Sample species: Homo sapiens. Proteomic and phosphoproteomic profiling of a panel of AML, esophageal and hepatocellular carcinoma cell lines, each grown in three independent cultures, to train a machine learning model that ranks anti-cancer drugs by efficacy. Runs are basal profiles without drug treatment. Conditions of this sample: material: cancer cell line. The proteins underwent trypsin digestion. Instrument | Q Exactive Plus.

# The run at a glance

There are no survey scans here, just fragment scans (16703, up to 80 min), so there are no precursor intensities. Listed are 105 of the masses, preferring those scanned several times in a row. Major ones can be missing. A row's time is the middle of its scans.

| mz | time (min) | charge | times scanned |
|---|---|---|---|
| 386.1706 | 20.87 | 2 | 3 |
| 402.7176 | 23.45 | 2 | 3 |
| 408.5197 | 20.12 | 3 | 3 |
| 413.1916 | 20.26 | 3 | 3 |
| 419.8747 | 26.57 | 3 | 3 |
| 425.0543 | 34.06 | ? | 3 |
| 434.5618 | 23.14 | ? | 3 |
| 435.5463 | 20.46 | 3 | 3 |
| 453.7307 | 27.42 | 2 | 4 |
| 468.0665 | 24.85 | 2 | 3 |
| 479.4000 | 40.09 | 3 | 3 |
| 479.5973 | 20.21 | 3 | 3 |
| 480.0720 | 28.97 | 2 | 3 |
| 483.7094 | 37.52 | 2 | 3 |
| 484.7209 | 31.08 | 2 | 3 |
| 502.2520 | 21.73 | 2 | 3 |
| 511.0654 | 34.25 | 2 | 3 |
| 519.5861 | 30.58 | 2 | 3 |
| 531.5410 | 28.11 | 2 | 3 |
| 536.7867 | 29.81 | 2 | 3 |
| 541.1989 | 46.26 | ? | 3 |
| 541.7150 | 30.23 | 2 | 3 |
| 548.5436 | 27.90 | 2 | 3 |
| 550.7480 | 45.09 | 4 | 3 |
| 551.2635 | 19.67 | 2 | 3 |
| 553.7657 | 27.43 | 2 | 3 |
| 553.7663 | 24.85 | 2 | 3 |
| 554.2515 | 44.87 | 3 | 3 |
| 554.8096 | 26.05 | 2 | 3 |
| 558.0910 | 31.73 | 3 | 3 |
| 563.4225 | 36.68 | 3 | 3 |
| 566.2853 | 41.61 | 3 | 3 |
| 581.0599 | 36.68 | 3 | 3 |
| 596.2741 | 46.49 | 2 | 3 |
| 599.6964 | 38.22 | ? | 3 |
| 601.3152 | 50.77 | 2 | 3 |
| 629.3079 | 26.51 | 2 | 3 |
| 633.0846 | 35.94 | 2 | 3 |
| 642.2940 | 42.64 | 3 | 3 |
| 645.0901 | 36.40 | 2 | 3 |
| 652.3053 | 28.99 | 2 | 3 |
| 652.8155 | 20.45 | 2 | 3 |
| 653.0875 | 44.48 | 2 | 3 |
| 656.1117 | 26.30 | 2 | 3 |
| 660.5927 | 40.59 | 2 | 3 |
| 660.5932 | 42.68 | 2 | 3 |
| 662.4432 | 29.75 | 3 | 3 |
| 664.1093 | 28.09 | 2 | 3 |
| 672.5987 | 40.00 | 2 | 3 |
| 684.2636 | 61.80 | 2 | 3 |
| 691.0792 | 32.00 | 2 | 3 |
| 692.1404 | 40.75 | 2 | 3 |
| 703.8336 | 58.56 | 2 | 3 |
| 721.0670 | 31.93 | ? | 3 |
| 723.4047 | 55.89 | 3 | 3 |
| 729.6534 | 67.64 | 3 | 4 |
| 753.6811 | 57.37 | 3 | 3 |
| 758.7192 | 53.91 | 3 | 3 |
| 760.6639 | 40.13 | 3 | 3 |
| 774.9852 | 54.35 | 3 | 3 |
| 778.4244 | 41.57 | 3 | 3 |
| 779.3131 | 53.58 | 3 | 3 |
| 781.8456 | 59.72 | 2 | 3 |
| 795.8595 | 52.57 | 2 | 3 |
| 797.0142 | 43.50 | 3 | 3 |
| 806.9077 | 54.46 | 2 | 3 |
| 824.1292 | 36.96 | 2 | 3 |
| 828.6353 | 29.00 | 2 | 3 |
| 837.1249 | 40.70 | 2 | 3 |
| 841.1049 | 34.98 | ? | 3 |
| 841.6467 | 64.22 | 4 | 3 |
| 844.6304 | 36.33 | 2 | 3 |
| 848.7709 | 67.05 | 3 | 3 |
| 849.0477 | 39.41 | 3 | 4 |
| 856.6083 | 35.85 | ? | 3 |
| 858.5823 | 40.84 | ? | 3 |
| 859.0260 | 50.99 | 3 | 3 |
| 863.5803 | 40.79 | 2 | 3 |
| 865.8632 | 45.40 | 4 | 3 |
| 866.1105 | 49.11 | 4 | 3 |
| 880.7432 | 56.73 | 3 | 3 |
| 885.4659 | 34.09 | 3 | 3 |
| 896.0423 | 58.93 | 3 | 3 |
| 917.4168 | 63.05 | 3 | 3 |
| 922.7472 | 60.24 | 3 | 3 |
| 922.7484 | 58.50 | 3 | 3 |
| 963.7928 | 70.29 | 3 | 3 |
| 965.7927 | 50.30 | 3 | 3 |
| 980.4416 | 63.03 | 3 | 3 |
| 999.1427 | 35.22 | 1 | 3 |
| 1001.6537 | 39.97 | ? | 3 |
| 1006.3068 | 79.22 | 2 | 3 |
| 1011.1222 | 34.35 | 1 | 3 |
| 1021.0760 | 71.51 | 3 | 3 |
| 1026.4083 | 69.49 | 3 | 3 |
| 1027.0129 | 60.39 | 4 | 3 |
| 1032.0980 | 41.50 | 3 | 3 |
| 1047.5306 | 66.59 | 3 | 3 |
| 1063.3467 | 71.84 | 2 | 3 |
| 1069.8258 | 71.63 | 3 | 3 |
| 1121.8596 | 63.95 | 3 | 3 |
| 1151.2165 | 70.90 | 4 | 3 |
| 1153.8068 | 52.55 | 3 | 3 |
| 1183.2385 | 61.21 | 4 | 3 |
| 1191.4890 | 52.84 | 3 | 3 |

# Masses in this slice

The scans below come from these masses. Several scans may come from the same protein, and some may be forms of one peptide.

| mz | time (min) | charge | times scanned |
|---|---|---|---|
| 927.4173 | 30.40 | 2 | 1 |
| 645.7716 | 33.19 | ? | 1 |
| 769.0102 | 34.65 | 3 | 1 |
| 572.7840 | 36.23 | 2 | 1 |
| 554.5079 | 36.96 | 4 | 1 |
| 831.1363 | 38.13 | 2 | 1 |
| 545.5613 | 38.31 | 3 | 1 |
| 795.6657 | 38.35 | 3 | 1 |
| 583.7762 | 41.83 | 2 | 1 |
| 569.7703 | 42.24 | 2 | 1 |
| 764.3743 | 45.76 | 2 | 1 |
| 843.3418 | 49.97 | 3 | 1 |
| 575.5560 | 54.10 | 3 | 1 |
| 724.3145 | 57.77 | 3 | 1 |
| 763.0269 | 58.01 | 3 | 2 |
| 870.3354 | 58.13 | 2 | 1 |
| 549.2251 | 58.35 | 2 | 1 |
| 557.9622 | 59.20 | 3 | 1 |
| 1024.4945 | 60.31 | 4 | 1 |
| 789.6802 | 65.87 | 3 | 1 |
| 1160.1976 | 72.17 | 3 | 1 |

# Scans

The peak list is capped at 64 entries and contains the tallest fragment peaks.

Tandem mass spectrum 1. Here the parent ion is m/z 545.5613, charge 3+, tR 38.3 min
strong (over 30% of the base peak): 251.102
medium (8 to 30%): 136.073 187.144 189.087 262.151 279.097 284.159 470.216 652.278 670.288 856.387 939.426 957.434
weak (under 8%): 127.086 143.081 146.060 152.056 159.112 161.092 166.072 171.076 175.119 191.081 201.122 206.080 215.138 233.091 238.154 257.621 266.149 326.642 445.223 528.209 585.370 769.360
Candidates:
  DYSTLTSVSS[Phospho]HDSR | 50%
  DYSTLTSVS[Phospho]SHDSR | 45%
Too few site-determining ions to place the modification firmly.
From: Integrin beta-4 (ITGB4, P16144)
Assignments for the first candidate: 136.073 is imm(Y) | 161.092 is ST-CO internal | 171.076 is ST-H2O internal | 175.119 is y1 | 187.144 is TL-CO internal | 189.087 is ST internal | 215.138 is TL internal | 251.102 is a2 | 257.621 is y4²⁺ | 262.151 is y2 | 279.097 is b2 | 528.209 is y9²⁺ | 670.288 is y6-H3PO4 | 769.360 is y7-H3PO4 | 856.387 is y8-H3PO4 | 957.434 is y9-H3PO4

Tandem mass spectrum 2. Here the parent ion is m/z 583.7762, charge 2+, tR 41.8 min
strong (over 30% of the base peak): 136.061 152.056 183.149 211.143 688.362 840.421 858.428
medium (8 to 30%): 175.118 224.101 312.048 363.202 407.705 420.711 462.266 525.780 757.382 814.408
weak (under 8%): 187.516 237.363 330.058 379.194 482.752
Candidates: no peptide assigned

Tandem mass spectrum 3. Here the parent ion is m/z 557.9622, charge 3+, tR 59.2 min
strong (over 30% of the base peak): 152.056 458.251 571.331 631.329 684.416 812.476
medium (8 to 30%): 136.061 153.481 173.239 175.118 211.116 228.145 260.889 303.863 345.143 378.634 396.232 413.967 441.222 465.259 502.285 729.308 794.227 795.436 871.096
Candidates:
  ARPAS[Phospho]PSLQLLPWR | 98%
From: RelA-associated inhibitor (PPP1R13L, Q8WUF5)
Assignments: 175.118 is y1 | 211.116 is b2-NH3 | 228.145 is b2 | 396.232 is b4 | 441.222 is y3-NH3 | 458.251 is y3 | 465.259 is b5-H3PO4 | 502.285 is b10-H3PO4²⁺ | 571.331 is y4 | 684.416 is y5 | 729.308 is b7-H2O | 795.436 is y6-NH3 | 812.476 is y6

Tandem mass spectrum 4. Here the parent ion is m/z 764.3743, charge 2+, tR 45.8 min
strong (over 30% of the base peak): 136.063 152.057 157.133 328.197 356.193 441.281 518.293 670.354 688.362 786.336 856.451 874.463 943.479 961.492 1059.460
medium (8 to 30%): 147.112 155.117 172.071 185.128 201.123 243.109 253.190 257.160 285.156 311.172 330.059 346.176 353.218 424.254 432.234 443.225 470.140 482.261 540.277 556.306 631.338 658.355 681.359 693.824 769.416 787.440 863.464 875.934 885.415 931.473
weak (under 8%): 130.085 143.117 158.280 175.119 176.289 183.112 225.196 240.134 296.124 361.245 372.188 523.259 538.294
Candidates:
  AIGGGLSSVGGGSS[Phospho]TIK | 50%
  AIGGGLSSVGGGS[Phospho]STIK | 40%
Too few site-determining ions to place the modification firmly.
From: Keratin, type II cytoskeletal 6A (KRT6A, P02538) (or a close relative), a common contaminant
Assignments for the first candidate: 130.085 is y1-NH3 | 147.112 is y1 | 157.133 is a2 | 172.071 is GGG internal | 183.112 is LS-H2O internal | 185.128 is b2 | 201.123 is LS internal | 285.156 is IGGG internal | 328.197 is a5 | 356.193 is b5 | 361.245 is y3 | 538.294 is b7-H2O | 556.306 is b7 | 631.338 is y7-H3PO4 | 688.362 is y8-H3PO4 | 786.336 is y8 | 787.440 is y9-H3PO4 | 856.451 is b11 | 874.463 is y10-H3PO4 | 885.415 is y9 | 961.492 is y11-H3PO4 | 1059.460 is y11

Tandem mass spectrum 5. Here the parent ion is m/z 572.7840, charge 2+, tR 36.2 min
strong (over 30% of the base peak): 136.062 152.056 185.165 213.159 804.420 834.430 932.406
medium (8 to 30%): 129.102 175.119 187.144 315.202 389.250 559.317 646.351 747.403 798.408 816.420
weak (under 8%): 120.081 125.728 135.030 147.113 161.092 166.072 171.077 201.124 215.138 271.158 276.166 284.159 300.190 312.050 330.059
Candidates:
  VLSTSS[Phospho]TLTR | 60%
  VLSTS[Phospho]STLTR | 20%
  VLSTSST[Phospho]LTR | 15%
Too few site-determining ions to place the modification firmly.
From: Integrin beta-4 (ITGB4, P16144)
Assignments for the first candidate: 175.119 is y1 | 185.165 is a2 | 187.144 is TL-CO internal | 201.124 is LS internal | 213.159 is b2 | 215.138 is TL internal | 276.166 is y2 | 300.190 is b3 | 389.250 is y3 | 559.317 is y5-H3PO4 | 646.351 is y6-H3PO4 | 747.403 is y7-H3PO4 | 834.430 is y8-H3PO4 | 932.406 is y8

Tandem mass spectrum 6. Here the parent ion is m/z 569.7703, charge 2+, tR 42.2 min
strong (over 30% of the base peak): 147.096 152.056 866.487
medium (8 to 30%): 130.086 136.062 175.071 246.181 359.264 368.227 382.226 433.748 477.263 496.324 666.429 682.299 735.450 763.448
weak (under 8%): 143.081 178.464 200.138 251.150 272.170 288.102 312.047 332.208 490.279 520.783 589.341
Candidates:
  SSMS[Phospho]GLHLVK | 99%
From: Acetyl-CoA carboxylase 1 (ACACA, Q13085)
Assignments: 130.086 is y1-NH3 | 175.071 is b2 | 246.181 is y2 | 251.150 is LH internal | 288.102 is b3-H2O | 359.264 is y3 | 368.227 is y7-H3PO4²⁺ | 433.748 is y8-H3PO4²⁺ | 477.263 is y9-H3PO4²⁺ | 496.324 is y4 | 520.783 is prec-H3PO4²⁺ | 666.429 is y6 | 682.299 is b7-H3PO4 | 735.450 is y7-H3PO4 | 866.487 is y8-H3PO4

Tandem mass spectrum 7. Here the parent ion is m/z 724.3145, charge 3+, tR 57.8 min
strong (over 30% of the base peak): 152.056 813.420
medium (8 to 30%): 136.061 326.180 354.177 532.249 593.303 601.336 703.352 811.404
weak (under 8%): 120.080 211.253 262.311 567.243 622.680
Candidates:
  GS[Phospho]GGLFS[Phospho]PSTAHVPDGALGQR | 50%
  GS[Phospho]GGLFSPS[Phospho]TAHVPDGALGQR | 5%
Too few site-determining ions to place the modification firmly.
From: 182 kDa tankyrase-1-binding protein (TNKS1BP1, Q9C0C2), if the peptide is right
Assignments for the first candidate: 120.080 is imm(F) | 354.177 is b5-H3PO4 | 593.303 is PSTAHV internal | 601.336 is y6 | 703.352 is y14²⁺ | 811.404 is y16-H3PO4²⁺ | 813.420 is y8

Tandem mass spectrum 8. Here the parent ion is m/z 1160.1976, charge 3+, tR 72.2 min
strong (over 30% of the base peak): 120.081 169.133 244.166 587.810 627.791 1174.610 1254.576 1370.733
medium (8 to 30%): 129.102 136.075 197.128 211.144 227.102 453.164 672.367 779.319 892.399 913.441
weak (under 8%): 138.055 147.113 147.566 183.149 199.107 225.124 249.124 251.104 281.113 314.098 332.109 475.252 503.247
Candidates:
  YSSDPTGALTEDS[Phospho]IDDTFLPVPEYINQSVPK | 40%
  YSSDPTGALTEDSIDDT[Phospho]FLPVPEYINQSVPK | 35%
  YSSDPTGALT[Phospho]EDSIDDTFLPVPEYINQSVPK | 10%
Too few site-determining ions to place the modification firmly.
From: Epidermal growth factor receptor (EGFR, P00533)
Assignments for the first candidate: 120.081 is imm(F) | 129.102 is y1-H2O | 136.075 is imm(Y) | 147.113 is y1 | 169.133 is PV-CO internal | 183.149 is LP-CO internal | 197.128 is PV internal | 199.107 is PT internal | 211.144 is LP internal | 227.102 is PE internal | 244.166 is y2 | 249.124 is TF internal | 251.104 is b2 | 314.098 is DDT-H2O internal | 332.109 is DDT internal | 453.164 is b4 | 503.247 is PEYI internal | 587.810 is y10²⁺ | 672.367 is y6 | 779.319 is b8 | 892.399 is b9 | 1174.610 is y10 | 1370.733 is y12

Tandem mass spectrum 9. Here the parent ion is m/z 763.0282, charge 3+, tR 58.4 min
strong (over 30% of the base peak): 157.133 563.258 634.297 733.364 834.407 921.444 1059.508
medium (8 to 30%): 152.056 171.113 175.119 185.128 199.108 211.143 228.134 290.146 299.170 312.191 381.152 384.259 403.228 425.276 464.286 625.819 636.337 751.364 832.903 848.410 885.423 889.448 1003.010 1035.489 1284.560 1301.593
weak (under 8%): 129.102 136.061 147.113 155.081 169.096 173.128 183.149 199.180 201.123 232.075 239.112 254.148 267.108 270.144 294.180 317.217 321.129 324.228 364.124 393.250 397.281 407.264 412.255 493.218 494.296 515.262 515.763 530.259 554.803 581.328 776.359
Candidates:
  TPLLSSLSAT[Phospho]SNNSTVAC[Carbamidomethyl]IDR | 25%
  TPLLSSLS[Phospho]ATSNNSTVAC[Carbamidomethyl]IDR | 25%
  TPLLSSLSATS[Phospho]NNSTVAC[Carbamidomethyl]IDR | 20%
  TPLLSS[Phospho]LSATSNNSTVAC[Carbamidomethyl]IDR | 10%
Too few site-determining ions to place the modification firmly.
From: Epidermal growth factor receptor (EGFR, P00533)
Assignments for the first candidate: 171.113 is a2 | 173.128 is LS-CO internal | 175.119 is y1 | 183.149 is PL-CO internal | 199.108 is b2 | 201.123 is LS internal | 211.143 is PL internal | 232.075 is AC[Carbamidomethyl] internal | 290.146 is y2 | 294.180 is b3-H2O | 312.191 is b3 | 324.228 is PLL internal | 397.281 is a4 | 403.228 is y3 | 407.264 is b4-H2O | 425.276 is b4 | 494.296 is b5-H2O | 563.258 is y4 | 581.328 is b6-H2O | 634.297 is y5 | 733.364 is y6 | 834.407 is y7 | 921.444 is y8 | 1035.489 is y9

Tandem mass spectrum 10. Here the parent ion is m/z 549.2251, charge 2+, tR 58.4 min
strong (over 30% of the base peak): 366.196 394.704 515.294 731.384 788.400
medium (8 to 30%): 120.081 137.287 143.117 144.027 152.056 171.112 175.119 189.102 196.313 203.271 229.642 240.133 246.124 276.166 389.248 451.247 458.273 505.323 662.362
Candidates:
  LGS[Phospho]FGS[Phospho]ITR | 98%
From: Filamin-C (FLNC, Q14315)
Assignments: 120.081 is imm(F) | 143.117 is a2 | 171.112 is b2 | 175.119 is y1 | 229.642 is y4-H3PO4²⁺ | 240.133 is b3-H3PO4 | 276.166 is y2 | 389.248 is y3 | 458.273 is y4-H3PO4 | 515.294 is y5-H3PO4 | 662.362 is y6-H3PO4

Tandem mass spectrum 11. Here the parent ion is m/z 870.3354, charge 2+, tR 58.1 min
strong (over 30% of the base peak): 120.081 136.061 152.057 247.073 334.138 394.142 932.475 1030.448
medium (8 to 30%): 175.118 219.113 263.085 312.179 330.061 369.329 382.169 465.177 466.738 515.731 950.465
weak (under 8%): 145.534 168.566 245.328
Candidates:
  MDFAFPGS[Phospho]TNS[Phospho]LHR | 40%
  MDFAFPGS[Phospho]T[Phospho]NSLHR | 25%
  MDFAFPGST[Phospho]NS[Phospho]LHR | 25%
Too few site-determining ions to place the modification firmly.
From: Integrin beta-4 (ITGB4, P16144)
Assignments for the first candidate: 120.081 is imm(F) | 175.118 is y1 | 247.073 is b2 | 312.179 is y2 | 334.138 is DFA internal | 394.142 is b3 | 465.177 is b4 | 515.731 is y9-H3PO4²⁺ | 1030.448 is y9-H3PO4

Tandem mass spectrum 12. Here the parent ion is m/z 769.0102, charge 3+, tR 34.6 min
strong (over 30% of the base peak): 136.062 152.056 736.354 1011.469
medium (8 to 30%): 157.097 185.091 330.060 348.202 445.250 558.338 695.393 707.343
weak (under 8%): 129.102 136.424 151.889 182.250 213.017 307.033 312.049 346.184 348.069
Candidates:
  SPS[Phospho]GSQRPSVSDDTEHLVNGR | 25%
  SPSGSQRPSVS[Phospho]DDTEHLVNGR | 20%
  SPSGSQRPS[Phospho]VSDDTEHLVNGR | 15%
  SPSGS[Phospho]QRPSVSDDTEHLVNGR | 15%
Too few site-determining ions to place the modification firmly.
From: a variant or close relative of Integrin beta-4 (ITGB4, P16144), if the peptide is right
Assignments for the first candidate: 157.097 is a2 | 185.091 is b2 | 346.184 is y3 | 348.202 is y6²⁺ | 445.250 is y4 | 558.338 is y5 | 695.393 is y6 | 736.354 is prec-H3PO4³⁺

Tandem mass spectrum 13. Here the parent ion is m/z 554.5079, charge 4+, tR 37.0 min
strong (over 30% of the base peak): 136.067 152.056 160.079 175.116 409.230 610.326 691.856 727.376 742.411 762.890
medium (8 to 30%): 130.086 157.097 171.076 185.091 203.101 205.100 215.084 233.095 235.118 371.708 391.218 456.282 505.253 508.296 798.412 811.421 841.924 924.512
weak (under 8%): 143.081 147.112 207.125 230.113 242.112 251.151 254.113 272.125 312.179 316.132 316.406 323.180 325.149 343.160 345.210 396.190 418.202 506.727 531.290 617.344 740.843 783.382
Candidates:
  MTTTSAAAYGTHLS[Phospho]PHVPHR | 99%
From: Integrin beta-4 (ITGB4, P16144)
Assignments: 143.081 is AA internal | 175.116 is y1 | 185.091 is TT-H2O internal | 203.101 is TT internal | 205.100 is a2 | 207.125 is PH-CO internal | 215.084 is b2-H2O | 230.113 is SAA internal | 233.095 is b2 | 235.118 is PH internal | 251.151 is HL internal | 312.179 is y2 | 316.132 is b3-H2O | 323.180 is y5²⁺ | 371.708 is y6²⁺ | 391.218 is y3-H2O | 409.230 is y3 | 508.296 is y4 | 531.290 is y9-H3PO4²⁺ | 610.326 is y11-H3PO4²⁺ | 691.856 is y12-H3PO4²⁺ | 727.376 is y13-H3PO4²⁺ | 740.843 is y12²⁺ | 742.411 is y6 | 762.890 is y14-H3PO4²⁺ | 798.412 is y15-H3PO4²⁺ | 811.421 is y7-H3PO4 | 841.924 is y16-H3PO4²⁺ | 924.512 is y8-H3PO4

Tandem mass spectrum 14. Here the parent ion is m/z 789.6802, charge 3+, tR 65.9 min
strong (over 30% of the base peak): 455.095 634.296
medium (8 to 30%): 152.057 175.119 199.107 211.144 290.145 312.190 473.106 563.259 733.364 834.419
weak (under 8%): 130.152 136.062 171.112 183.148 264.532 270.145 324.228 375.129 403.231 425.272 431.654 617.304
Candidates:
  TPLLSSLS[Phospho]ATS[Phospho]NNSTVAC[Carbamidomethyl]IDR | 10%
  TPLLSS[Phospho]LSATS[Phospho]NNSTVAC[Carbamidomethyl]IDR | 10%
  TPLLSS[Phospho]LS[Phospho]ATSNNSTVAC[Carbamidomethyl]IDR | 10%
  TPLLSSLS[Phospho]ATSNNS[Phospho]TVAC[Carbamidomethyl]IDR | 5%
Too few site-determining ions to place the modification firmly.
From: Epidermal growth factor receptor (EGFR, P00533), if the peptide is right
Assignments for the first candidate: 171.112 is a2 | 175.119 is y1 | 183.148 is PL-CO internal | 199.107 is b2 | 211.144 is PL internal | 290.145 is y2 | 312.190 is b3 | 324.228 is PLL internal | 403.231 is y3 | 425.272 is b4 | 563.259 is y4 | 634.296 is y5 | 733.364 is y6 | 834.419 is y7

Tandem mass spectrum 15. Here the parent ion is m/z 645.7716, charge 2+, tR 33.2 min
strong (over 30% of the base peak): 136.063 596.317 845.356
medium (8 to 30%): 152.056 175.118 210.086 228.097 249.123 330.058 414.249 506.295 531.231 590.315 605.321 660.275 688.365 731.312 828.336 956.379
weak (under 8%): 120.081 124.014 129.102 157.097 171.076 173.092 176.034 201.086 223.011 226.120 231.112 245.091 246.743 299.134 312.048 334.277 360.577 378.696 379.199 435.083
Candidates:
  GSTAENAEY[Phospho]LR | 99%
From: Epidermal growth factor receptor (EGFR, P00533)
Assignments: 175.118 is y1 | 228.097 is b3-H2O | 299.134 is b4-H2O | 531.231 is y3 | 660.275 is y4 | 731.312 is y5 | 845.356 is y6 | 956.379 is y7-H2O

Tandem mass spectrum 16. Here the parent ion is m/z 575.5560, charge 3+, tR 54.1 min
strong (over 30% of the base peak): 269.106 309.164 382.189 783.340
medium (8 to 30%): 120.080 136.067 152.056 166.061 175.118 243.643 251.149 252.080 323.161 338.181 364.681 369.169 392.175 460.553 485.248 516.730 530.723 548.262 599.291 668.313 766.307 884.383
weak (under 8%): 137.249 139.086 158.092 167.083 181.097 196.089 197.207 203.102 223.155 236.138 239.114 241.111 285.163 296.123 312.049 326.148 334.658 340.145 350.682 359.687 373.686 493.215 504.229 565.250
Candidates:
  MHLPS[Phospho]PTDS[Phospho]NFYR | 99%
From: Epidermal growth factor receptor (EGFR, P00533)
Assignments: 120.080 is imm(F) | 158.092 is y1-NH3 | 175.118 is y1 | 223.155 is HL-CO internal | 241.111 is a2 | 251.149 is HL internal | 269.106 is b2 | 323.161 is b6-H3PO4²⁺ | 334.658 is y5-H3PO4²⁺ | 338.181 is y2 | 373.686 is b7-H3PO4²⁺ | 382.189 is b3 | 392.175 is y6-H3PO4²⁺ | 485.248 is y3 | 548.262 is b5-H3PO4 | 599.291 is y4 | 668.313 is y5-H3PO4 | 783.340 is y6-H3PO4 | 884.383 is y7-H3PO4

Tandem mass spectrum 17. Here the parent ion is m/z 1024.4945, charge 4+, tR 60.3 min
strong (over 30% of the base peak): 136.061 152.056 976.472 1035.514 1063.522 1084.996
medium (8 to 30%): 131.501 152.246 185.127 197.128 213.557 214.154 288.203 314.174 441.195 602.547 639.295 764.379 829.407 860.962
Candidates:
  LAEAPSPAPTPSPTPVEDLGPQTSTS[Phospho]PGRLSPDFAEELR | 30%
  LAEAPSPAPTPSPTPVEDLGPQTS[Phospho]TSPGRLSPDFAEELR | 5%
  LAEAPSPAPTPSPTPVEDLGPQTSTSPGRLS[Phospho]PDFAEELR | 5%
  LAEAPSPAPTPSPTPVEDLGPQTST[Phospho]SPGRLSPDFAEELR | 5%
Too few site-determining ions to place the modification firmly.
From: a variant or close relative of Protein scribble homolog (SCRIB, Q14160), if the peptide is right
Assignments for the first candidate: 185.127 is b2 | 197.128 is PV internal | 288.203 is y2 | 314.174 is b3 | 441.195 is PVED internal | 639.295 is PTPVED internal | 764.379 is y6 | 976.472 is y8 | 1035.514 is y19-H3PO4²⁺ | 1063.522 is y9

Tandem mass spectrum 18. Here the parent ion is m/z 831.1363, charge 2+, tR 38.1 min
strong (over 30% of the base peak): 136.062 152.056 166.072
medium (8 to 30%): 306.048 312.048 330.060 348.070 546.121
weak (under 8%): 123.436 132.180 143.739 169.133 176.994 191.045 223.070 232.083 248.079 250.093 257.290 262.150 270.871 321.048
Candidates: no confident match

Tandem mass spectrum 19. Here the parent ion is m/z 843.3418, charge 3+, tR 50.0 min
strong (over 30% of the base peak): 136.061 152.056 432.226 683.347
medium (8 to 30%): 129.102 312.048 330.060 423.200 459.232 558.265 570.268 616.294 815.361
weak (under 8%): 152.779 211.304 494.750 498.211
Candidates:
  DGLHFLPHASSS[Phospho]AQSPC[Carbamidomethyl]GS[Phospho]PGMK | 30%
  DGLHFLPHASSSAQS[Phospho]PC[Carbamidomethyl]GS[Phospho]PGMK | 25%
  DGLHFLPHAS[Phospho]SSAQSPC[Carbamidomethyl]GS[Phospho]PGMK | 15%
  DGLHFLPHASS[Phospho]SAQSPC[Carbamidomethyl]GS[Phospho]PGMK | 15%
Too few site-determining ions to place the modification firmly.
From: Girdin (CCDC88A, Q3V6T2)
Assignments for the first candidate: 129.102 is y1-H2O | 423.200 is b4 | 432.226 is y4 | 459.232 is b8²⁺ | 494.750 is b9²⁺ | 558.265 is y6-H3PO4 | 570.268 is b5 | 616.294 is b12-H3PO4²⁺ | 683.347 is b6 | 815.361 is y8-H3PO4

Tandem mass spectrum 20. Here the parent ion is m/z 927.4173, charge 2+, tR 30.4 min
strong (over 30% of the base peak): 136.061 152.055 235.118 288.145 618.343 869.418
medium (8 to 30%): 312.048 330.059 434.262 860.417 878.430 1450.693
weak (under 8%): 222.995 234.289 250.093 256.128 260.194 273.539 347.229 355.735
Candidates:
  HPASLTSSGSSGS[Phospho]PSSSIK | 45%
  HPASLTSSGSS[Phospho]GSPSSSIK | 10%
  HPASLTSSGS[Phospho]SGSPSSSIK | 10%
  HPASLTSS[Phospho]GSSGSPSSSIK | 10%
Too few site-determining ions to place the modification firmly.
From: Protein TANC1 (TANC1, Q9C0D5), if the peptide is right
Assignments for the first candidate: 235.118 is b2 | 256.128 is PAS internal | 260.194 is y2 | 288.145 is b3-H2O | 347.229 is y3 | 434.262 is y4 | 618.343 is y6 | 878.430 is prec-H3PO4²⁺ | 1450.693 is y16-H3PO4

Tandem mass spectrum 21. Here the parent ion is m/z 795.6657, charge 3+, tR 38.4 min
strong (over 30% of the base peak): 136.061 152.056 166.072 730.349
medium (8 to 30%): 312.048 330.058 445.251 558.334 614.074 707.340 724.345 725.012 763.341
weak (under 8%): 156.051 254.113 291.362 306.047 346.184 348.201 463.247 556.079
Candidates:
  S[Phospho]PSGSQRPSVS[Phospho]DDTEHLVNGR | 20%
  S[Phospho]PSGS[Phospho]QRPSVSDDTEHLVNGR | 20%
  S[Phospho]PSGSQRPS[Phospho]VSDDTEHLVNGR | 20%
  S[Phospho]PS[Phospho]GSQRPSVSDDTEHLVNGR | 5%
Too few site-determining ions to place the modification firmly.
From: a variant or close relative of Integrin beta-4 (ITGB4, P16144), if the peptide is right
Assignments for the first candidate: 254.113 is b3-H3PO4 | 346.184 is y3 | 348.201 is y6²⁺ | 445.251 is y4 | 463.247 is y8²⁺ | 558.334 is y5

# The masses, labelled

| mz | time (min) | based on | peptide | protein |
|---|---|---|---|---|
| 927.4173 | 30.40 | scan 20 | HPASLTSSGSSGS[Phospho]PSSSIK (only a guess) | TANC1, if the peptide is right |
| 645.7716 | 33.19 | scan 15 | GSTAENAEY[Phospho]LR | EGFR |
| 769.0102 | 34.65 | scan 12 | SPS[Phospho]GSQRPSVSDDTEHLVNGR (only a guess) | a variant or close relative of ITGB4, if the peptide is right |
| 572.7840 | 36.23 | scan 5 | VLSTSS[Phospho]TLTR (site uncertain) | ITGB4 |
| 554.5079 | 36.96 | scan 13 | MTTTSAAAYGTHLS[Phospho]PHVPHR | ITGB4 |
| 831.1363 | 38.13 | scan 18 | unlabelled | - |
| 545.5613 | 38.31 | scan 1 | DYSTLTSVSS[Phospho]HDSR (site uncertain) | ITGB4 |
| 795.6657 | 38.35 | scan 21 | S[Phospho]PSGSQRPSVS[Phospho]DDTEHLVNGR (only a guess) | a variant or close relative of ITGB4, if the peptide is right |
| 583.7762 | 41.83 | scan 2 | unlabelled | - |
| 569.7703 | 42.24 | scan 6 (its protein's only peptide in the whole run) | SSMS[Phospho]GLHLVK | ACACA (rests on one peptide) |
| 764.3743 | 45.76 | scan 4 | AIGGGLSSVGGGSS[Phospho]TIK (site uncertain) | KRT6A (or a close relative), a contaminant |
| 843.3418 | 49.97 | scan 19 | DGLHFLPHASSS[Phospho]AQSPC[Carbamidomethyl]GS[Phospho]PGMK (site uncertain) | CCDC88A |
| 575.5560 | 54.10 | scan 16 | MHLPS[Phospho]PTDS[Phospho]NFYR | EGFR |
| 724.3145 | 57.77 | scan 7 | GS[Phospho]GGLFS[Phospho]PSTAHVPDGALGQR (uncertain) | TNKS1BP1, if the peptide is right |
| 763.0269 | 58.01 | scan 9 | TPLLSSLSAT[Phospho]SNNSTVAC[Carbamidomethyl]IDR (site uncertain) | EGFR |
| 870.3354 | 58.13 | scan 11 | MDFAFPGS[Phospho]TNS[Phospho]LHR (site uncertain) | ITGB4 |
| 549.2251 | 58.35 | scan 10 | LGS[Phospho]FGS[Phospho]ITR | FLNC |
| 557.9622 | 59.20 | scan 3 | ARPAS[Phospho]PSLQLLPWR | PPP1R13L |
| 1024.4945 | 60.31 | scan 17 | LAEAPSPAPTPSPTPVEDLGPQTSTS[Phospho]PGRLSPDFAEELR (only a guess) | a variant or close relative of SCRIB, if the peptide is right |
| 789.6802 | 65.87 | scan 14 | TPLLSSLS[Phospho]ATS[Phospho]NNSTVAC[Carbamidomethyl]IDR (only a guess) | EGFR, if the peptide is right |
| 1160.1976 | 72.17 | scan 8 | YSSDPTGALTEDS[Phospho]IDDTFLPVPEYINQSVPK (site uncertain) | EGFR |

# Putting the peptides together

- Scans 1, 5, 11 and 13: 4 peptides of Integrin beta-4 (ITGB4, P16144). These scans cover residues 1447-1490 and 1509-1522 of its 1822 residues. Scans 12 and 21 may belong here too.
- Scans 8, 9, 15 and 16: 4 peptides of Epidermal growth factor receptor (EGFR, P00533). These scans cover residues 987-999, 1032-1052, 1069-1099 and 1189-1199 of its 1210 residues. Scan 14 may belong here too.